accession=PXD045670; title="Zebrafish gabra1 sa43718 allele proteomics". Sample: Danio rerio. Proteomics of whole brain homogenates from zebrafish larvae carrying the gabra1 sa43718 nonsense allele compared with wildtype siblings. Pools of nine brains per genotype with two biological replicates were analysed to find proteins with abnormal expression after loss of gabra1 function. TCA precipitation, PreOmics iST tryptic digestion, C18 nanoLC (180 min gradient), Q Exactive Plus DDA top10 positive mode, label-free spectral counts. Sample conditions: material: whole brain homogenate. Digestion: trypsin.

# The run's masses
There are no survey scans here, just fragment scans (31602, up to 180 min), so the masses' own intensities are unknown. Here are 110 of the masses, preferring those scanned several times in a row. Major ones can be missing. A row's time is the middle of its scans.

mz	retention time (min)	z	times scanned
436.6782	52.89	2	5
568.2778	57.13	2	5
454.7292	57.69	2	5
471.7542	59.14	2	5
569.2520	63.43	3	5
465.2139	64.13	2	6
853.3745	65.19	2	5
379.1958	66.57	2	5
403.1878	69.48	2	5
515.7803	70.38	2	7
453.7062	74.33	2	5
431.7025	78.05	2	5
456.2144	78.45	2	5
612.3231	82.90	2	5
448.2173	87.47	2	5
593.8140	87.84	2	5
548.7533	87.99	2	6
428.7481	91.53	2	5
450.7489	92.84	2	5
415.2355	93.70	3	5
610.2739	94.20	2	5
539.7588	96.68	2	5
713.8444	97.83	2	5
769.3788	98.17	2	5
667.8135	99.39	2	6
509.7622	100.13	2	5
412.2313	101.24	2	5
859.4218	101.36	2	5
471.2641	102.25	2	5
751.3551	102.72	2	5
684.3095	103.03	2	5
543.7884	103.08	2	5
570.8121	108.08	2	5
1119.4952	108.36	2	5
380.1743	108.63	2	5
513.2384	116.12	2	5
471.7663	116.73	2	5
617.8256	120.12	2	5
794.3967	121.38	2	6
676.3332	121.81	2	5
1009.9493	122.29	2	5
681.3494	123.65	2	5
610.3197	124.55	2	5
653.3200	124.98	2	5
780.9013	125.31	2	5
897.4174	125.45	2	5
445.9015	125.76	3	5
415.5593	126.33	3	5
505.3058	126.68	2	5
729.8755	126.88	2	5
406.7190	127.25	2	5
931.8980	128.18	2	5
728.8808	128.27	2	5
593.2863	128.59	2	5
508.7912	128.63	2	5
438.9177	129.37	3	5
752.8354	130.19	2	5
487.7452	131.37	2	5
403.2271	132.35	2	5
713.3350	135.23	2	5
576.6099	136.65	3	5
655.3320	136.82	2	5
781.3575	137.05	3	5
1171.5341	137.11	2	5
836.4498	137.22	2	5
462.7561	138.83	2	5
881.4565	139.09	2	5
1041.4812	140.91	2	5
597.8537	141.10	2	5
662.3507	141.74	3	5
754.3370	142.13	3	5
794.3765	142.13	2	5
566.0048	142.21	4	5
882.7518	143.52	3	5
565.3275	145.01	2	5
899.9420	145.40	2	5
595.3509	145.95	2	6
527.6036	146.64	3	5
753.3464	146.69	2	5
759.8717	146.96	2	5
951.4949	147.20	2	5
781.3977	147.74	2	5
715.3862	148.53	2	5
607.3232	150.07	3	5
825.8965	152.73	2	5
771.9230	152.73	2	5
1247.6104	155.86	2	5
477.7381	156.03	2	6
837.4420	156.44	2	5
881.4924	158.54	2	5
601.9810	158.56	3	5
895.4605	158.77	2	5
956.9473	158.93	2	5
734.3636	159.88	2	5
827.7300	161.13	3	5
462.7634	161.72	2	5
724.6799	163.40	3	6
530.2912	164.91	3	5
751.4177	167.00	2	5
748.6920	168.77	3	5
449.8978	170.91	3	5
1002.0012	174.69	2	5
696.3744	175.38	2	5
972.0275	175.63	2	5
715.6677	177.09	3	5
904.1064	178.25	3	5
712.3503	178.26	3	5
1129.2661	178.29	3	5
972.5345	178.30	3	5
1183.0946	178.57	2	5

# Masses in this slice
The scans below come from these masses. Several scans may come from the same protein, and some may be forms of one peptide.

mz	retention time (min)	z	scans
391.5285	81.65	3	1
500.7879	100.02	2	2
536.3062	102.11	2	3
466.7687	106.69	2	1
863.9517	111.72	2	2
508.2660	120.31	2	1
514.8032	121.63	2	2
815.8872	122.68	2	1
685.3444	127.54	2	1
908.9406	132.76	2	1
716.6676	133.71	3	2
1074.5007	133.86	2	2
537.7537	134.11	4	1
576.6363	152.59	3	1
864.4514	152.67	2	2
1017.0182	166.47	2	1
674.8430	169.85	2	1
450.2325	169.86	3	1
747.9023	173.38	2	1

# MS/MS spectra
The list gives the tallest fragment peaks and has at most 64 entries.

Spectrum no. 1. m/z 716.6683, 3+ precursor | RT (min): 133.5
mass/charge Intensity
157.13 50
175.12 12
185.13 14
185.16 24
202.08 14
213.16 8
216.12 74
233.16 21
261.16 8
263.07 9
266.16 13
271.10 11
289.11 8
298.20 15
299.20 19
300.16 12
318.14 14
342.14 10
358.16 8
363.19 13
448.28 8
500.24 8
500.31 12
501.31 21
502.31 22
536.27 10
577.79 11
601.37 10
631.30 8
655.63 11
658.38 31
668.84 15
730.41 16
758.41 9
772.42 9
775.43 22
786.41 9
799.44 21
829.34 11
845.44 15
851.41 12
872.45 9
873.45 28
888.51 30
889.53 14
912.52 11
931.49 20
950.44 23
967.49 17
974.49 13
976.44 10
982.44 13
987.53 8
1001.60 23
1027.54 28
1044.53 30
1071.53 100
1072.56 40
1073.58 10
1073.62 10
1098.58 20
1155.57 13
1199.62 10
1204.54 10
Proposed peptides:
  ALDM[Oxidation]SYDHKPEDELELAR, probability 0.99
From: Protein phosphatase 1G (ppm1g, F1QJE5)
Identified fragments:
157.13 → a2
175.12 → y1
185.13 → b2
300.16 → b3
358.16 → int DEL
536.27 → y9(2+)
601.37 → y5
668.84 → y11(2+)
730.41 → y6
845.44 → y7
851.41 → y14(2+)
950.44 → y16-64(2+)
982.44 → y16(2+)
1071.53 → y9
1199.62 → y10
Probably mixed in: ATYADLSVLHSEK (2+, m/z 717.37): y4 500.24, y7 799.44, y8 912.52, y9 1027.54, y10 1098.58

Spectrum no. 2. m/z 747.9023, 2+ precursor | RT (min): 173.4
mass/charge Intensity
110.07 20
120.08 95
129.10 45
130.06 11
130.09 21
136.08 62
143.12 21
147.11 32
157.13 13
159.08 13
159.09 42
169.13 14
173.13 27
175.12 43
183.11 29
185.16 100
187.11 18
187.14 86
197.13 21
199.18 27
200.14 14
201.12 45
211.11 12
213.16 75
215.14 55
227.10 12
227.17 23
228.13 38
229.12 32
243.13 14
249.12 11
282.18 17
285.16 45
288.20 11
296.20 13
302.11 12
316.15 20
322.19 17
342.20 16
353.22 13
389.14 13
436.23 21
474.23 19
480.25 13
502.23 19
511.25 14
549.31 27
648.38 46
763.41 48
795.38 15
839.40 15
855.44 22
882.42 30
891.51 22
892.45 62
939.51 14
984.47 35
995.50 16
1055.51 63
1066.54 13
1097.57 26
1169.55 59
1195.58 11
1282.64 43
Proposed peptides:
  LVLNYEDVLNFR, probability 0.99
From: ATPase H+ transporting accessory protein 1a precursor (atp6ap1a, F1R9A7)
Identified fragments:
120.08 → F immonium
136.08 → Y immonium
175.12 → y1
185.16 → a2
200.14 → int LN-28
213.16 → b2
228.13 → int LN
322.19 → y2
436.23 → y3
549.31 → y4
648.38 → y5
763.41 → y6
892.45 → y7
1055.51 → y8
1169.55 → y9
1282.64 → y10

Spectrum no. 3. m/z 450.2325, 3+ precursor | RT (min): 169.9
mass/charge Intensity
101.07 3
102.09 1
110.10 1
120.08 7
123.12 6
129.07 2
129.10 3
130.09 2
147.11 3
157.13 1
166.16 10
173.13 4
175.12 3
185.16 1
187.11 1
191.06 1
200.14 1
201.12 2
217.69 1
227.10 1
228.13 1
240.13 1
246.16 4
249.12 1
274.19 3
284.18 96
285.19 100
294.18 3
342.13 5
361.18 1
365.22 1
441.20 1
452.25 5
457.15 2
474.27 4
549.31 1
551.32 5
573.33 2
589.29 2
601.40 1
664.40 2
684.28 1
Proposed peptides:
  GADPEDVIVSAFK with an M+1 precursor, probability 0.90
From: Myosin regulatory light chain 2, skeletal muscle isoform A (mylpfa, O93409) (or a close relative)
Identified fragments:
101.07 → a2
120.08 → F immonium
129.07 → b2
129.10 → y1-18
130.09 → y1-17
147.11 → y1
294.18 → y2
365.22 → y3
452.25 → y4
551.32 → y5
664.40 → y6
684.28 → b7

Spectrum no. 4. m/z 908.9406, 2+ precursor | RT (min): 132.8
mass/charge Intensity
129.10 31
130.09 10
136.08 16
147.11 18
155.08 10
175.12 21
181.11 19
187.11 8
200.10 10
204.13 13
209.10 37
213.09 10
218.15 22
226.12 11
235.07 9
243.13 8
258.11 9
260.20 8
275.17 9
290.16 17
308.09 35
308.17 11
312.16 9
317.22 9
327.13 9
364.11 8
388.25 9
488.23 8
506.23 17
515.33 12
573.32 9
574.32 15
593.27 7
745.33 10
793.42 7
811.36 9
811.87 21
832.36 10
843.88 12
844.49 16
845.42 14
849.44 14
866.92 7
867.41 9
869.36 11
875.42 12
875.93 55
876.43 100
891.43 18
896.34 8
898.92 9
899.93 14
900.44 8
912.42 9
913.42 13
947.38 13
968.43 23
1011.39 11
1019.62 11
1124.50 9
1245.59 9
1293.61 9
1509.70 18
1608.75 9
Proposed peptides:
  HAVSEDTEVFQGEALGK, probability 0.99
From: Ecm29 proteasome adaptor and scaffold (ecpas, B8A5L1)
Identified fragments:
129.10 → y1-18
130.09 → y1-17
147.11 → y1
181.11 → a2
187.11 → y2-17
204.13 → y2
209.10 → b2
258.11 → int GEA
290.16 → b3-18
308.17 → b3
317.22 → y3
388.25 → y4
506.23 → b5-18
574.32 → y6
849.44 → y8
869.36 → b8
899.93 → precursor-18(2+)
968.43 → b9
1293.61 → y12
1509.70 → y14
1608.75 → y15

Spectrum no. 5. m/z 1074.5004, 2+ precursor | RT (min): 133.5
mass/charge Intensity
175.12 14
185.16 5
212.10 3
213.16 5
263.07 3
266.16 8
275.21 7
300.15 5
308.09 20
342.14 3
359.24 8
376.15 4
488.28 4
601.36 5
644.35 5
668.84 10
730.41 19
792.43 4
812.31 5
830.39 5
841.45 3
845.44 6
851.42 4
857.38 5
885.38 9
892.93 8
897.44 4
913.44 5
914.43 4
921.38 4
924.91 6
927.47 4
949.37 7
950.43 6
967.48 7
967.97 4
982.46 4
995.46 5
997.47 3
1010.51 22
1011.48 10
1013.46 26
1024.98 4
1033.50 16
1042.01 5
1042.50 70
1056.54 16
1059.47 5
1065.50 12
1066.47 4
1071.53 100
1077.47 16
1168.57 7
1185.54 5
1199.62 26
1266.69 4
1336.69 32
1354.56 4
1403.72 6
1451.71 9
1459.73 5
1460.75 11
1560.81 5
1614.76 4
Same neutral mass as scan 1, in a different charge state and at about the same time. Shared peaks include that scan's y5, y6, y7, y9, y10, y11(2+), y14(2+) and y16(2+).
Proposed peptides:
  ALDM[Oxidation]SYDHKPEDELELAR, probability 0.99
From: Protein phosphatase 1G (ppm1g, F1QJE5)
Identified fragments:
175.12 → y1
263.07 → int DM[Oxidation]
266.16 → int HK
300.15 → b3
359.24 → y3
376.15 → int LDM[Oxidation]
488.28 → y4
601.36 → y5
668.84 → y11(2+)
730.41 → y6
812.31 → b7
845.44 → y7
851.42 → y14(2+)
885.38 → b8-64
892.93 → y15-64(2+)
921.38 → a8
924.91 → y15(2+)
949.37 → b8
982.46 → y16(2+)
1013.46 → b9-64
1042.50 → precursor-64(2+)
1059.47 → b9-18
1065.50 → precursor-18(2+)
1071.53 → y9
1077.47 → b9
1199.62 → y10
1336.69 → y11
1451.71 → y12
1614.76 → y13

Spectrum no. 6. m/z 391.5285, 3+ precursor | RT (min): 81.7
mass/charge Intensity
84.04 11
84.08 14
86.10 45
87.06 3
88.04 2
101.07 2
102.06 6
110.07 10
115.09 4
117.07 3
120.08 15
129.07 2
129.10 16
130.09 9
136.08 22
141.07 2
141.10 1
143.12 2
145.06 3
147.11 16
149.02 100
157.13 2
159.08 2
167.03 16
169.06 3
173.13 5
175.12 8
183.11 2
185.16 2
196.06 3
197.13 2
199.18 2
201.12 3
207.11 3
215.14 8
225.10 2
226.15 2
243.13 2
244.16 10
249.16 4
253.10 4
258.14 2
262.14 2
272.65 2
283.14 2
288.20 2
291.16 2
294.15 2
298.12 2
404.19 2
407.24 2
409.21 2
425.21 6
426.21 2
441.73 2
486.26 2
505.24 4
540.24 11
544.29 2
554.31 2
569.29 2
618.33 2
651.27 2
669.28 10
Proposed peptides:
  EGSNGALHLM[Oxidation]K, probability 0.90
From: Periostin (postnb, A0JMK0)
Identified fragments:
84.04 → E-18 immonium
84.08 → K-17 immonium
86.10 → L/I immonium
87.06 → N immonium
102.06 → a1
110.07 → H immonium
129.10 → y1-18
130.09 → y1-17
147.11 → y1
159.08 → a2
169.06 → b2-18
272.65 → y4(2+)
294.15 → y2
407.24 → y3
441.73 → y8-17(2+)
544.29 → y4

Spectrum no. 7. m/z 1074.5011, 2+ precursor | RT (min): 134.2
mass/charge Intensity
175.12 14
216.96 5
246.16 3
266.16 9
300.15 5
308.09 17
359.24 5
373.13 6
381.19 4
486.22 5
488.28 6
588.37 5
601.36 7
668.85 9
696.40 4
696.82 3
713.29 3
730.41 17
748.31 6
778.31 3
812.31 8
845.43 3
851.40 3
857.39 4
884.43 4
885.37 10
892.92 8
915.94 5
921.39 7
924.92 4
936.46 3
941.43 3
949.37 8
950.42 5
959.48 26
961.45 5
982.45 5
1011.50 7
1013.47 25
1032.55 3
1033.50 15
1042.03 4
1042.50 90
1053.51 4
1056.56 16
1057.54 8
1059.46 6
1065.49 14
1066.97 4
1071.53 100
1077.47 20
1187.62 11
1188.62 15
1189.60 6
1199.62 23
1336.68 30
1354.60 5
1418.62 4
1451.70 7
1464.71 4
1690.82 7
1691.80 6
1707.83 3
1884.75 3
The same precursor as scan 5. The peaks in common include that scan's y9, y10, y11, y11(2+), y12, y14(2+), y15(2+) and y16(2+).
Proposed peptides:
  ALDM[Oxidation]SYDHKPEDELELAR, probability 0.99
From: Protein phosphatase 1G (ppm1g, F1QJE5)
Identified fragments:
175.12 → y1
246.16 → y2
266.16 → int HK
300.15 → b3
359.24 → y3
381.19 → int DHK
488.28 → y4
601.36 → y5
668.85 → y11(2+)
730.41 → y6
748.31 → b7-64
812.31 → b7
845.43 → y7
851.40 → y14(2+)
885.37 → b8-64
892.92 → y15-64(2+)
915.94 → y15-18(2+)
924.92 → y15(2+)
949.37 → b8
982.45 → y16(2+)
1013.47 → b9-64
1042.50 → precursor-64(2+)
1053.51 → y9-18
1059.46 → b9-18
1065.49 → precursor-18(2+)
1071.53 → y9
1077.47 → b9
1199.62 → y10
1336.68 → y11
1418.62 → b12
1451.70 → y12

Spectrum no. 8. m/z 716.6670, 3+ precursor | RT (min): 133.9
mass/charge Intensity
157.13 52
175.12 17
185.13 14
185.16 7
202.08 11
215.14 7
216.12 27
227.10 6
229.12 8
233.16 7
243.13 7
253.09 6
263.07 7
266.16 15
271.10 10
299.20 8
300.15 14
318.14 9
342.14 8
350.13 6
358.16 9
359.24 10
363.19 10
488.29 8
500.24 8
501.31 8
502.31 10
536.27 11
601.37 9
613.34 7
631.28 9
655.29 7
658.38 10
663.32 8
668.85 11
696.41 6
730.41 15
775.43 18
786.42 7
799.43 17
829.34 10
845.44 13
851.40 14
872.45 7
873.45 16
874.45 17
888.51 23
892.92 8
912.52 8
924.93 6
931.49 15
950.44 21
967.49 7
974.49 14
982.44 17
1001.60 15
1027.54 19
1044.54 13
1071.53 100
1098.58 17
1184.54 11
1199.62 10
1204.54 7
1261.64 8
The same precursor as scan 1 and at about the same time. Shared peaks include scan 1's y6, y7, y9, y9(2+), y10, y11(2+), y14(2+) and y16(2+).
Proposed peptides:
  ALDM[Oxidation]SYDHKPEDELELAR, probability 0.99
From: Protein phosphatase 1G (ppm1g, F1QJE5)
Identified fragments:
157.13 → a2
175.12 → y1
185.13 → b2
300.15 → b3
358.16 → int DEL
359.24 → y3
488.29 → y4
536.27 → y9(2+)
601.37 → y5
668.85 → y11(2+)
730.41 → y6
845.44 → y7
851.40 → y14(2+)
892.92 → y15-64(2+)
924.93 → y15(2+)
950.44 → y16-64(2+)
974.49 → y8
982.44 → y16(2+)
1071.53 → y9
1199.62 → y10
Probably mixed in: ATYADLSVLHSEK (2+, m/z 717.37): y4 500.24, y7 799.43, y8 912.52, y9 1027.54, y10 1098.58, y11 1261.64

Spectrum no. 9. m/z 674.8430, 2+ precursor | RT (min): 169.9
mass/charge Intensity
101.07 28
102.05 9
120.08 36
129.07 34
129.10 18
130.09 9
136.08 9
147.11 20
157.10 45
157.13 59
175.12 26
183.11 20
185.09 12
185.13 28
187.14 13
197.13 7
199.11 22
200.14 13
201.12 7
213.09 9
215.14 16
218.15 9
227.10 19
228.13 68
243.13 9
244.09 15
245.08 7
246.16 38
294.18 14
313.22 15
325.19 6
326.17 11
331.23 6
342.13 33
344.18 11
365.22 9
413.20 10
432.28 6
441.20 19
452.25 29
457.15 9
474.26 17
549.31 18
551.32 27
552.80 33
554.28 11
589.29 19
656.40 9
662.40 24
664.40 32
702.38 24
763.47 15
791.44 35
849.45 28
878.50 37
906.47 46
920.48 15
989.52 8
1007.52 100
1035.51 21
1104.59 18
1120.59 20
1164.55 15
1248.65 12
Proposed peptides:
  ALEDAFLDIDAR, probability 0.99
From: Protein phosphatase 1G (ppm1g, F1QJE5)
Identified fragments:
102.05 → E immonium
120.08 → F immonium
157.13 → a2
175.12 → y1
185.13 → b2
246.16 → y2
474.26 → y4
589.29 → y5
702.38 → y6
849.45 → y7
920.48 → y8
1035.51 → y9
1164.55 → y10
Probably mixed in: GADPEDVIVSAFK (2+, m/z 674.34): b2 129.07, y1 147.11, b3 244.09, y2 294.18, y3 365.22, y4 452.25, y5 551.32, y6 664.40, y7 763.47, y8 878.50, y10 1104.59

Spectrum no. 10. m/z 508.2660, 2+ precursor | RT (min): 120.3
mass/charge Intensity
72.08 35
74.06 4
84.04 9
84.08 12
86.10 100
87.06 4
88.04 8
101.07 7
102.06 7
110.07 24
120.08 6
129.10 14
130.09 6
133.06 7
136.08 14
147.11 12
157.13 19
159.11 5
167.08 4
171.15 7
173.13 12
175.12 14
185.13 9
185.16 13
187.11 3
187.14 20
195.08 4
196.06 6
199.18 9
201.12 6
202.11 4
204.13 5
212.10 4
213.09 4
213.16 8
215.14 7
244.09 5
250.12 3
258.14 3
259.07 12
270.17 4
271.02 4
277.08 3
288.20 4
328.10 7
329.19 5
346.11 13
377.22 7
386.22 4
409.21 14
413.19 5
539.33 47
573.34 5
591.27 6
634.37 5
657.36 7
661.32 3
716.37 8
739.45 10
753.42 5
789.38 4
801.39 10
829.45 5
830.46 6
Proposed peptides:
  EM[Oxidation]SIPLGPR, probability 0.99
From: SEC23-interacting protein (sec23ip, Q08BR7)
Identified fragments:
84.04 → E-18 immonium
86.10 → L/I immonium
102.06 → a1
175.12 → y1
213.09 → b2-64
259.07 → b2-18
270.17 → y5(2+)
277.08 → b2
329.19 → y3
346.11 → b3-18
539.33 → y5
739.45 → y7

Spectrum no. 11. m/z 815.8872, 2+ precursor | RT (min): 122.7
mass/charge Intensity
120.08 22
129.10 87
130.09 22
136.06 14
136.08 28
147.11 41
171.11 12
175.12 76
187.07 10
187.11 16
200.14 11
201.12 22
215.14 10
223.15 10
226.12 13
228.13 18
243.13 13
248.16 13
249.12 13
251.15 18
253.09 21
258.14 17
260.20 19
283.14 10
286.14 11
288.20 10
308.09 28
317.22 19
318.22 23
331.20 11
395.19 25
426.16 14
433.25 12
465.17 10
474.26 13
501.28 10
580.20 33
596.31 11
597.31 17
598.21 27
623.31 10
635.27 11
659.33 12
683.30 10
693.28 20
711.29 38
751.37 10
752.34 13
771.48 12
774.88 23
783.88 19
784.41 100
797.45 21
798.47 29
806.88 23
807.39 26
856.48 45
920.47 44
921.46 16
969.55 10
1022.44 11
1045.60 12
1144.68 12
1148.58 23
Proposed peptides:
  ESEHDLPLSEVM[Oxidation]TK, probability 0.99
From: Inosine-5'-monophosphate dehydrogenase 2 (impdh2, B0UXP9)
Identified fragments:
129.10 → y1-18
130.09 → y1-17
147.11 → y1
248.16 → y2
331.20 → y3-64
395.19 → y3
465.17 → b4-18
580.20 → b5-18
598.21 → b5
623.31 → y5
683.30 → b12-18(2+)
693.28 → b6-18
711.29 → b6
751.37 → y13(2+)
783.88 → precursor-64(2+)
806.88 → precursor-18(2+)
856.48 → y8-64
920.47 → y8
969.55 → y9-64
1148.58 → y10

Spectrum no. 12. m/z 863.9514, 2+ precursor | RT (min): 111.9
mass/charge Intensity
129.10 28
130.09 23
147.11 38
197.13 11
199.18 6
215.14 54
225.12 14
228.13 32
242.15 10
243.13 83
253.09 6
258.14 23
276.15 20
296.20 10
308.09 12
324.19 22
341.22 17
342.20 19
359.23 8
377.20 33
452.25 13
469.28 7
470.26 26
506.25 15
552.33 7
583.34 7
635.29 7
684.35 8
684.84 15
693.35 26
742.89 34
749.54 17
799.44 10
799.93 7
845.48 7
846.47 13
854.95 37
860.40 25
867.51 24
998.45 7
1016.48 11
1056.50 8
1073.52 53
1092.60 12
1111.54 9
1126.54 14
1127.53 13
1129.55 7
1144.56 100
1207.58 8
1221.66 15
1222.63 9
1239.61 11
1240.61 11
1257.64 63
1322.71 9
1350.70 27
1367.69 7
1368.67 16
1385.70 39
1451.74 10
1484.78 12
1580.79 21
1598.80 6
Proposed peptides:
  ELVQIAGRPQEETEK, probability 0.99
From: Protein phosphatase 1G (ppm1g, F1QJE5)
Identified fragments:
129.10 → y1-18
130.09 → y1-17
147.11 → y1
215.14 → a2
225.12 → b2-18
228.13 → int VQ
242.15 → int QI
243.13 → b2
258.14 → y2-18
276.15 → y2
324.19 → b3-18
341.22 → int LVQ
342.20 → b3
377.20 → y3
452.25 → b4-18
470.26 → b4
506.25 → y4
583.34 → b5
635.29 → y5
684.35 → y12-18(2+)
684.84 → y12-17(2+)
693.35 → y12(2+)
742.89 → y13(2+)
854.95 → precursor-18(2+)
860.40 → y7
867.51 → b8
1056.50 → y9-17
1073.52 → y9
1092.60 → b10
1126.54 → y10-18
1127.53 → y10-17
1144.56 → y10
1221.66 → b11
1240.61 → y11-17
1257.64 → y11
1322.71 → a12
1350.70 → b12
1367.69 → y12-18
1368.67 → y12-17
1385.70 → y12
1451.74 → b13
1484.78 → y13
1580.79 → b14

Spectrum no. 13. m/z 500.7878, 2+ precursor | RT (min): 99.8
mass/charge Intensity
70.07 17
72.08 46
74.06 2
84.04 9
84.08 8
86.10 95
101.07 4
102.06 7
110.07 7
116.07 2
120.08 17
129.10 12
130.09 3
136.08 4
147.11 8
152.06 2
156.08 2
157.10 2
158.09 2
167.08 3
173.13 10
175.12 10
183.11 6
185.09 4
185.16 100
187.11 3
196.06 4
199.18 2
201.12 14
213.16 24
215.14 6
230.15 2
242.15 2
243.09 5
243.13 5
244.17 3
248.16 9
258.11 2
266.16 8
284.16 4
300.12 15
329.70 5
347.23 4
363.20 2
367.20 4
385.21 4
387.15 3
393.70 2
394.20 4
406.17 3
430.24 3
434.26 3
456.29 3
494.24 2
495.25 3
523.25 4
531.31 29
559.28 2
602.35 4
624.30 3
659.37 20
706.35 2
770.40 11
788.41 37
Proposed peptides:
  VIEGAPSVTK, probability 0.99
From: Periostin (postnb, A0JMK0)
Identified fragments:
70.07 → P immonium
72.08 → V immonium
74.06 → T immonium
84.04 → E-18 immonium
84.08 → K-17 immonium
86.10 → L/I immonium
102.06 → E immonium
129.10 → y1-18
130.09 → y1-17
147.11 → y1
157.10 → int PS-28
167.08 → int PS-18
173.13 → int VT-28
183.11 → int VT-18
185.09 → int PS
185.16 → a2
187.11 → int SV
201.12 → int VT
213.16 → b2
215.14 → int IE-28
230.15 → y2-18
243.13 → int IE
248.16 → y2
258.11 → int EGA
266.16 → y5(2+)
284.16 → int PSV
385.21 → int PSVT
434.26 → y4
531.31 → y5
602.35 → y6
659.37 → y7
770.40 → y8-18
788.41 → y8

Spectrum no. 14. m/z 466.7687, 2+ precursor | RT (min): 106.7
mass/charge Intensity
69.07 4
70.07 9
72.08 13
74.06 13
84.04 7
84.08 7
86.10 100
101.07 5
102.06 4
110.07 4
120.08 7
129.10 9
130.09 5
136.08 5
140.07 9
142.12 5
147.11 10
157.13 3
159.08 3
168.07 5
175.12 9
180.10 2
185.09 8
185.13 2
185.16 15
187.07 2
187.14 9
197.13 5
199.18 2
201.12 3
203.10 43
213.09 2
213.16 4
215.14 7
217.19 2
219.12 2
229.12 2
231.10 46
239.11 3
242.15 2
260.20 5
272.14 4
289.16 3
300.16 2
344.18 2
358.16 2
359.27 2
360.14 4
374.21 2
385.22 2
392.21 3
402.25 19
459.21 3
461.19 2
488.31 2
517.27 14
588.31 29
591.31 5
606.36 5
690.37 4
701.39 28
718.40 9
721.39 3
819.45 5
Proposed peptides:
  ITTEEVIK, probability 0.90
  LTEDLTLK, probability 0.05
More than one sequence is compatible with the scan.
From: Protein phosphatase 1G (ppm1g, F1QJE5)
Identified fragments for the first candidate:
72.08 → V immonium
74.06 → T immonium
84.04 → E-18 immonium
84.08 → K-17 immonium
86.10 → L/I immonium
102.06 → E immonium
129.10 → y1-18
130.09 → y1-17
147.11 → y1
187.14 → a2
197.13 → b2-18
215.14 → b2
260.20 → y2
358.16 → int EEV
359.27 → y3
360.14 → int TEE
459.21 → int TEEV
461.19 → int TTEE
488.31 → y4
718.40 → y6
819.45 → y7
Probably mixed in: TEIADLNR (2+, m/z 466.25): y1 175.12, b2 231.10, y2 289.16, b3 344.18, y3 402.25, y4 517.27, y5 588.31, y6 701.39

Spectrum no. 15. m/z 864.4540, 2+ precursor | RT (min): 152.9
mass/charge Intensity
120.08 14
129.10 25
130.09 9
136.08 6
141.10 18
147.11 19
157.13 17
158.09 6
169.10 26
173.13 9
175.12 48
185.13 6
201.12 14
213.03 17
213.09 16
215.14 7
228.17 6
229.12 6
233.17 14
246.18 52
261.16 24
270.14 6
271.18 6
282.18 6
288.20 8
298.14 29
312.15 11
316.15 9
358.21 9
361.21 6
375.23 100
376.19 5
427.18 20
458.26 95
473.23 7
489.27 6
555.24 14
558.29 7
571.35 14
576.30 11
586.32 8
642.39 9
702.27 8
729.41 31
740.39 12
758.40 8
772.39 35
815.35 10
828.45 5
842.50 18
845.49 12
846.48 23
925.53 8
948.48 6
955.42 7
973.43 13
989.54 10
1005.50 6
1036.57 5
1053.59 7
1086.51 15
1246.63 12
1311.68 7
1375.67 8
Proposed peptides:
  ALPAEEQM[Oxidation]ISALPDVK, probability 0.90
From: Protein phosphatase 1G (ppm1g, F1QJE5)
Identified fragments:
129.10 → y1-18
130.09 → y1-17
147.11 → y1
157.13 → a2
185.13 → b2
228.17 → y2-18
246.18 → y2
282.18 → b3
298.14 → int PAE
312.15 → int PDV
361.21 → y3
427.18 → int PAEE
458.26 → y4
555.24 → int PAEEQ
571.35 → y5
642.39 → y6
702.27 → int PAEEQM[Oxidation]
729.41 → y7
740.39 → y14-64(2+)
772.39 → y14(2+)
842.50 → y8
925.53 → y9-64
989.54 → y9
1053.59 → y10-64
1086.51 → b10
1246.63 → y11
1311.68 → y12-64
1375.67 → y12

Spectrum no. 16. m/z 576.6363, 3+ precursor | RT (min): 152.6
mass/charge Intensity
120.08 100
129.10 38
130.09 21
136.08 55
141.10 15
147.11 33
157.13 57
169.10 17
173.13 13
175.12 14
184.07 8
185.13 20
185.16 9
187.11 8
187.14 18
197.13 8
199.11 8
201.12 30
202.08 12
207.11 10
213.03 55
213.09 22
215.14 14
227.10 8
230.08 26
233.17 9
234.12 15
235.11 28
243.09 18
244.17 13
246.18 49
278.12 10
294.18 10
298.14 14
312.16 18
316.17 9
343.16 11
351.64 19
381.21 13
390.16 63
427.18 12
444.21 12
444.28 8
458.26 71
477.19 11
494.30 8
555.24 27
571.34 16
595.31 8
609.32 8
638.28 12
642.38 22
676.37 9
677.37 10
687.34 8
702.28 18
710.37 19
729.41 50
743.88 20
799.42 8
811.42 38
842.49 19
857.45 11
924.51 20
The same neutral mass as scan 15, in a different charge state and at about the same time. Recurring here: scan 15's b2, y1, y2, y4, y5, y6, y7 and y8.
Proposed peptides:
  ALPAEEQM[Oxidation]ISALPDVK, probability 0.99
From: Protein phosphatase 1G (ppm1g, F1QJE5)
Identified fragments:
129.10 → y1-18
130.09 → y1-17
147.11 → y1
157.13 → a2
185.13 → b2
246.18 → y2
298.14 → int PAE
312.16 → int PDV
427.18 → int PAEE
458.26 → y4
555.24 → int PAEEQ
571.34 → y5
642.38 → y6
702.28 → int PAEEQM[Oxidation]
729.41 → y7
842.49 → y8
Probably mixed in: NDLTSELSFK (2+, m/z 577.29): b2 230.08, y2 294.18, b3 343.16, y3 381.21, b4 444.21, y4 494.30, y6 710.37, y7 811.42, y8 924.51

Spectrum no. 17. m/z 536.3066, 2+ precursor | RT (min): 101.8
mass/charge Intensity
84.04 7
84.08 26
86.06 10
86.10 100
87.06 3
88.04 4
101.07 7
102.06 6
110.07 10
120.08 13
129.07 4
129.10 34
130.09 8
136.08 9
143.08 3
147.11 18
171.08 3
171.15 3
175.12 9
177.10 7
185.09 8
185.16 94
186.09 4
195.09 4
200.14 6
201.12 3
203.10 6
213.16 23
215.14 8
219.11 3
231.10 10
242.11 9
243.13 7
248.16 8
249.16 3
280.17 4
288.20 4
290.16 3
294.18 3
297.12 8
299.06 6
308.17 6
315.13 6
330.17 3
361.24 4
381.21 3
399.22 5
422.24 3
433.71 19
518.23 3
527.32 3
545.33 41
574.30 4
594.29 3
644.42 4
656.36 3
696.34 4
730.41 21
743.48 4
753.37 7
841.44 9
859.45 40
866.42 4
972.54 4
Proposed peptides:
  VIEGQPSITK, probability 0.50
  VIEGQPSLTK, probability 0.50
The I/L forms fit the peaks equally well.
From: Periostin (postnb, A0JMK0)
Identified fragments for the first candidate:
84.04 → E-18 immonium
84.08 → K-17 immonium
86.10 → L/I immonium
101.07 → Q immonium
102.06 → E immonium
129.10 → y1-18
130.09 → y1-17
147.11 → y1
185.09 → int PS
185.16 → a2
186.09 → int GQ
201.12 → int SI
213.16 → b2
215.14 → int IT
243.13 → int IE
248.16 → y2
297.12 → int EGQ-18
315.13 → int EGQ
361.24 → y3
381.21 → b4-18
399.22 → b4
545.33 → y5
656.36 → y6-17
730.41 → y7
841.44 → y8-18
859.45 → y8

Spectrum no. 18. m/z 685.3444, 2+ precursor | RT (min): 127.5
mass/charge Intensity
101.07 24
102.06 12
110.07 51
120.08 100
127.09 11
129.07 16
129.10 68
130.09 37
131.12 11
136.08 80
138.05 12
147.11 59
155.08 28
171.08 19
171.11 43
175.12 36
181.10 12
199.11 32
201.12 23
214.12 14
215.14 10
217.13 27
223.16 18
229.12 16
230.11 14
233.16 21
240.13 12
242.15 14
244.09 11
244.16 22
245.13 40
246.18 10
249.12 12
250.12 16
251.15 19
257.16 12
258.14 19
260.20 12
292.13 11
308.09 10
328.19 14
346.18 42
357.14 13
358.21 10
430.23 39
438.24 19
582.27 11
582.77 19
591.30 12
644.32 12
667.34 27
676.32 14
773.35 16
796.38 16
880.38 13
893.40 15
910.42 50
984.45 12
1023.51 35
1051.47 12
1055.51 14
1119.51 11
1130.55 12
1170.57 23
Proposed peptides:
  TPFINETQYQK with an M+1 precursor, probability 0.99
From: Microtubule-associated protein 6 homolog (map6b, E7FFM0)
Identified fragments:
101.07 → Q immonium
102.06 → E immonium
120.08 → F immonium
129.10 → y1-18
130.09 → y1-17
136.08 → Y immonium
147.11 → y1
171.11 → a2
181.10 → b2-18
199.11 → b2
217.13 → int PF-28
230.11 → int TQ
244.09 → int NE
245.13 → int PF
257.16 → y2-18
258.14 → y2-17
292.13 → int QY
346.18 → b3
358.21 → int PFI
667.34 → y5
796.38 → y6
893.40 → y7-17
910.42 → y7
1023.51 → y8
1170.57 → y9

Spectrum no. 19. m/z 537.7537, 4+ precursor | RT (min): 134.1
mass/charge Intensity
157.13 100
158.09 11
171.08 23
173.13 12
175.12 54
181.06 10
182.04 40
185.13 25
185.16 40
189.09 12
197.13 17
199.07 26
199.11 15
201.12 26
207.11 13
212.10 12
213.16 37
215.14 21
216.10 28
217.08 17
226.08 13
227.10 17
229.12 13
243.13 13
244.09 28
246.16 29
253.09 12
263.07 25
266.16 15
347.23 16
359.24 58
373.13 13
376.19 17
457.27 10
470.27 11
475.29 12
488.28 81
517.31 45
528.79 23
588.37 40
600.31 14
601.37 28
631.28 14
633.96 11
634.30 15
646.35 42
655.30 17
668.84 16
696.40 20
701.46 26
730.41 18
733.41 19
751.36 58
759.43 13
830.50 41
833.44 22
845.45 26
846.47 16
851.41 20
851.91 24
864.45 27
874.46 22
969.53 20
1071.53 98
Same neutral mass as scan 5, in a different charge state. Shared peaks include that scan's y3, y4, y5, y6, y7, y9, y11(2+) and y14(2+).
Proposed peptides:
  ALDM[Oxidation]SYDHKPEDELELAR, probability 0.99
From: Protein phosphatase 1G (ppm1g, F1QJE5)
Identified fragments:
157.13 → a2
158.09 → y1-17
175.12 → y1
185.13 → b2
246.16 → y2
359.24 → y3
470.27 → y4-18
488.28 → y4
600.31 → y10(2+)
601.37 → y5
655.30 → y16(3+)
668.84 → y11(2+)
730.41 → y6
845.45 → y7
851.41 → y14(2+)
851.91 → y14(2+)+i
1071.53 → y9

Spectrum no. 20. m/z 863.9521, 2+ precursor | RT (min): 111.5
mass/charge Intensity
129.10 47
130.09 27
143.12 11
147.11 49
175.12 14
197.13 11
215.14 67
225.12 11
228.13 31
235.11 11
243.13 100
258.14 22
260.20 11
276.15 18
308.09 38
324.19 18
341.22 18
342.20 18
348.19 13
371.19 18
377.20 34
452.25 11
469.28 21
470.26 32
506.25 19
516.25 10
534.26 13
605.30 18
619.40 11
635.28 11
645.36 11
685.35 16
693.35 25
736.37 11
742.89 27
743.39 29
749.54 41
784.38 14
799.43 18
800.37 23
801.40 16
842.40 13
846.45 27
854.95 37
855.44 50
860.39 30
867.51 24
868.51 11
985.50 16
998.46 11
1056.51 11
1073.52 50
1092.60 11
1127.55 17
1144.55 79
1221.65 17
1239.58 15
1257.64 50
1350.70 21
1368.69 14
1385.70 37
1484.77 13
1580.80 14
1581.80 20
The same precursor as scan 12 and at about the same time. Recurring here: that scan's y7, y9, y10, y11, y12, y12(2+), y13 and y13(2+).
Proposed peptides:
  ELVQIAGRPQEETEK, probability 0.99
From: Protein phosphatase 1G (ppm1g, F1QJE5)
Identified fragments:
129.10 → y1-18
130.09 → y1-17
147.11 → y1
215.14 → a2
225.12 → b2-18
228.13 → int VQ
243.13 → b2
258.14 → y2-18
276.15 → y2
324.19 → b3-18
341.22 → int LVQ
342.20 → b3
377.20 → y3
452.25 → b4-18
470.26 → b4
506.25 → y4
635.28 → y5
693.35 → y12(2+)
742.89 → y13(2+)
743.39 → y13(2+)+i
799.43 → y14(2+)
854.95 → precursor-18(2+)
855.44 → precursor-17(2+)
860.39 → y7
867.51 → b8
1056.51 → y9-17
1073.52 → y9
1092.60 → b10
1127.55 → y10-17
1144.55 → y10
1221.65 → b11
1257.64 → y11
1350.70 → b12
1368.69 → y12-17
1385.70 → y12
1484.77 → y13
1580.80 → b14
1581.80 → b14+i

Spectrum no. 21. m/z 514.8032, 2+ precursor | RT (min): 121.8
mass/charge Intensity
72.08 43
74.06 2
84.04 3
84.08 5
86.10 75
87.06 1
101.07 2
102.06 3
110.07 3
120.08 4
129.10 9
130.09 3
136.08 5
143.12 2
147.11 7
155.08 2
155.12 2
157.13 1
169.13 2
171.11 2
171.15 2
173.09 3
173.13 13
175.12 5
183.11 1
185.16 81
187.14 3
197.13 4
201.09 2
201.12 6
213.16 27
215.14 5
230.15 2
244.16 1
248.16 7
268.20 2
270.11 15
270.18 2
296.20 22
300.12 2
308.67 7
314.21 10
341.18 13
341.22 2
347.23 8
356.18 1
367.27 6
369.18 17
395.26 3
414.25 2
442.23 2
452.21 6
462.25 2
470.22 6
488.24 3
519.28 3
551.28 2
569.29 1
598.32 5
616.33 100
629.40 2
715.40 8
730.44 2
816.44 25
Proposed peptides:
  VITVPGDVTK, probability 0.99
From: Periostin (postnb, A0JMK0)
Identified fragments:
72.08 → V immonium
74.06 → T immonium
84.08 → K-17 immonium
86.10 → L/I immonium
129.10 → y1-18
130.09 → y1-17
147.11 → y1
155.08 → int PG
169.13 → int VP-28
173.13 → int TV-28
183.11 → int TV-18
185.16 → a2
187.14 → int IT-28
197.13 → int VP
201.12 → int TV
213.16 → b2
215.14 → int IT
230.15 → y2-18
248.16 → y2
270.11 → int PGD
296.20 → b3-18
308.67 → y6(2+)
314.21 → b3
347.23 → y3
369.18 → int VPGD
395.26 → b4-18
462.25 → y4
470.22 → int PGDVT
519.28 → y5
598.32 → y6-18
616.33 → y6
715.40 → y7
816.44 → y8

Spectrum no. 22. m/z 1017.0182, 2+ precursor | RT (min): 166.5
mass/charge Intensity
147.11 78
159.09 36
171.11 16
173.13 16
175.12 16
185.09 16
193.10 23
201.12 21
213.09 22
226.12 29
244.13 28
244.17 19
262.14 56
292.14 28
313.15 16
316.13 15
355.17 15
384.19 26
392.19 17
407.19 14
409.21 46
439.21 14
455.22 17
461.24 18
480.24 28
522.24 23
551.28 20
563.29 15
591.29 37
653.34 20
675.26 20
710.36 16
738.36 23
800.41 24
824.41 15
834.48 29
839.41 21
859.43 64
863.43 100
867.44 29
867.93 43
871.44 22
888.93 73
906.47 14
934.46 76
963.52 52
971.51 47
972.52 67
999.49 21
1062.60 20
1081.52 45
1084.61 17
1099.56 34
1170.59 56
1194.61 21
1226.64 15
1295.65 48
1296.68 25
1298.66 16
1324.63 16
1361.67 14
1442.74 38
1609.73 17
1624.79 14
Proposed peptides:
  LGEPGHFTLFAPTNAAFDK, probability 0.90
From: Periostin (postnb, A0JMK0)
Identified fragments:
147.11 → y1
171.11 → b2
244.13 → y2-18
262.14 → y2
292.14 → int PGH
313.15 → int PTN
384.19 → int APTN
409.21 → y3
439.21 → int PGHF
455.22 → int PTNAA
480.24 → y4
551.28 → y5
563.29 → a6
591.29 → b6
653.34 → int PGHFTL
710.36 → a7
738.36 → b7
839.41 → b8
863.43 → y8
867.44 → y16(2+)
867.93 → y16(2+)+i
934.46 → y9
1081.52 → y10
1099.56 → b10
1170.59 → b11
1194.61 → y11
1295.65 → y12
1442.74 → y13
1624.79 → b16

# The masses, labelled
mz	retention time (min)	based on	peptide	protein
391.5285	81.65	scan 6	EGSNGALHLM[Oxidation]K	postnb
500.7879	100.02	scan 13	VIEGAPSVTK	postnb
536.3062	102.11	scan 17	VIEGQPSITK (I or L uncertain)	postnb
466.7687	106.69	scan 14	ITTEEVIK	ppm1g
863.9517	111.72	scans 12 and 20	ELVQIAGRPQEETEK	ppm1g
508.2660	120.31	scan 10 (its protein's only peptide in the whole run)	EM[Oxidation]SIPLGPR	sec23ip (rests on one peptide)
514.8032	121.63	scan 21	VITVPGDVTK	postnb
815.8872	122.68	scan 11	ESEHDLPLSEVM[Oxidation]TK	impdh2
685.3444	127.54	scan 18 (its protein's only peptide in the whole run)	TPFINETQYQK with an M+1 precursor	map6b (rests on one peptide)
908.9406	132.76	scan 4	HAVSEDTEVFQGEALGK	ecpas
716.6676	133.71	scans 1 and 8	ALDM[Oxidation]SYDHKPEDELELAR	ppm1g
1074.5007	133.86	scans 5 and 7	ALDM[Oxidation]SYDHKPEDELELAR	ppm1g
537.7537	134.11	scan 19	ALDM[Oxidation]SYDHKPEDELELAR	ppm1g
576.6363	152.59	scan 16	ALPAEEQM[Oxidation]ISALPDVK	ppm1g
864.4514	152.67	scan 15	ALPAEEQM[Oxidation]ISALPDVK	ppm1g
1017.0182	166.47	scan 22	LGEPGHFTLFAPTNAAFDK	postnb
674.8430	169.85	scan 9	ALEDAFLDIDAR	ppm1g
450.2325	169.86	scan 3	GADPEDVIVSAFK with an M+1 precursor	mylpfa (or a close relative)
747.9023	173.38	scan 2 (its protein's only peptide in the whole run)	LVLNYEDVLNFR	atp6ap1a (rests on one peptide)

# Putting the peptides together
- Scans 1, 5, 7, 8, 9, 12, 14, 15, 16, 19 and 20: 5 peptides of Protein phosphatase 1G (ppm1g, F1QJE5). These scans cover residues 90-124, 358-375 and 409-424 of its 537 residues.
- Scans 6, 13, 17, 21 and 22: 5 peptides of Periostin (postnb, A0JMK0). These scans cover residues 263-281, 479-489, 672-681, 698-707 and 711-720 of its 756 residues.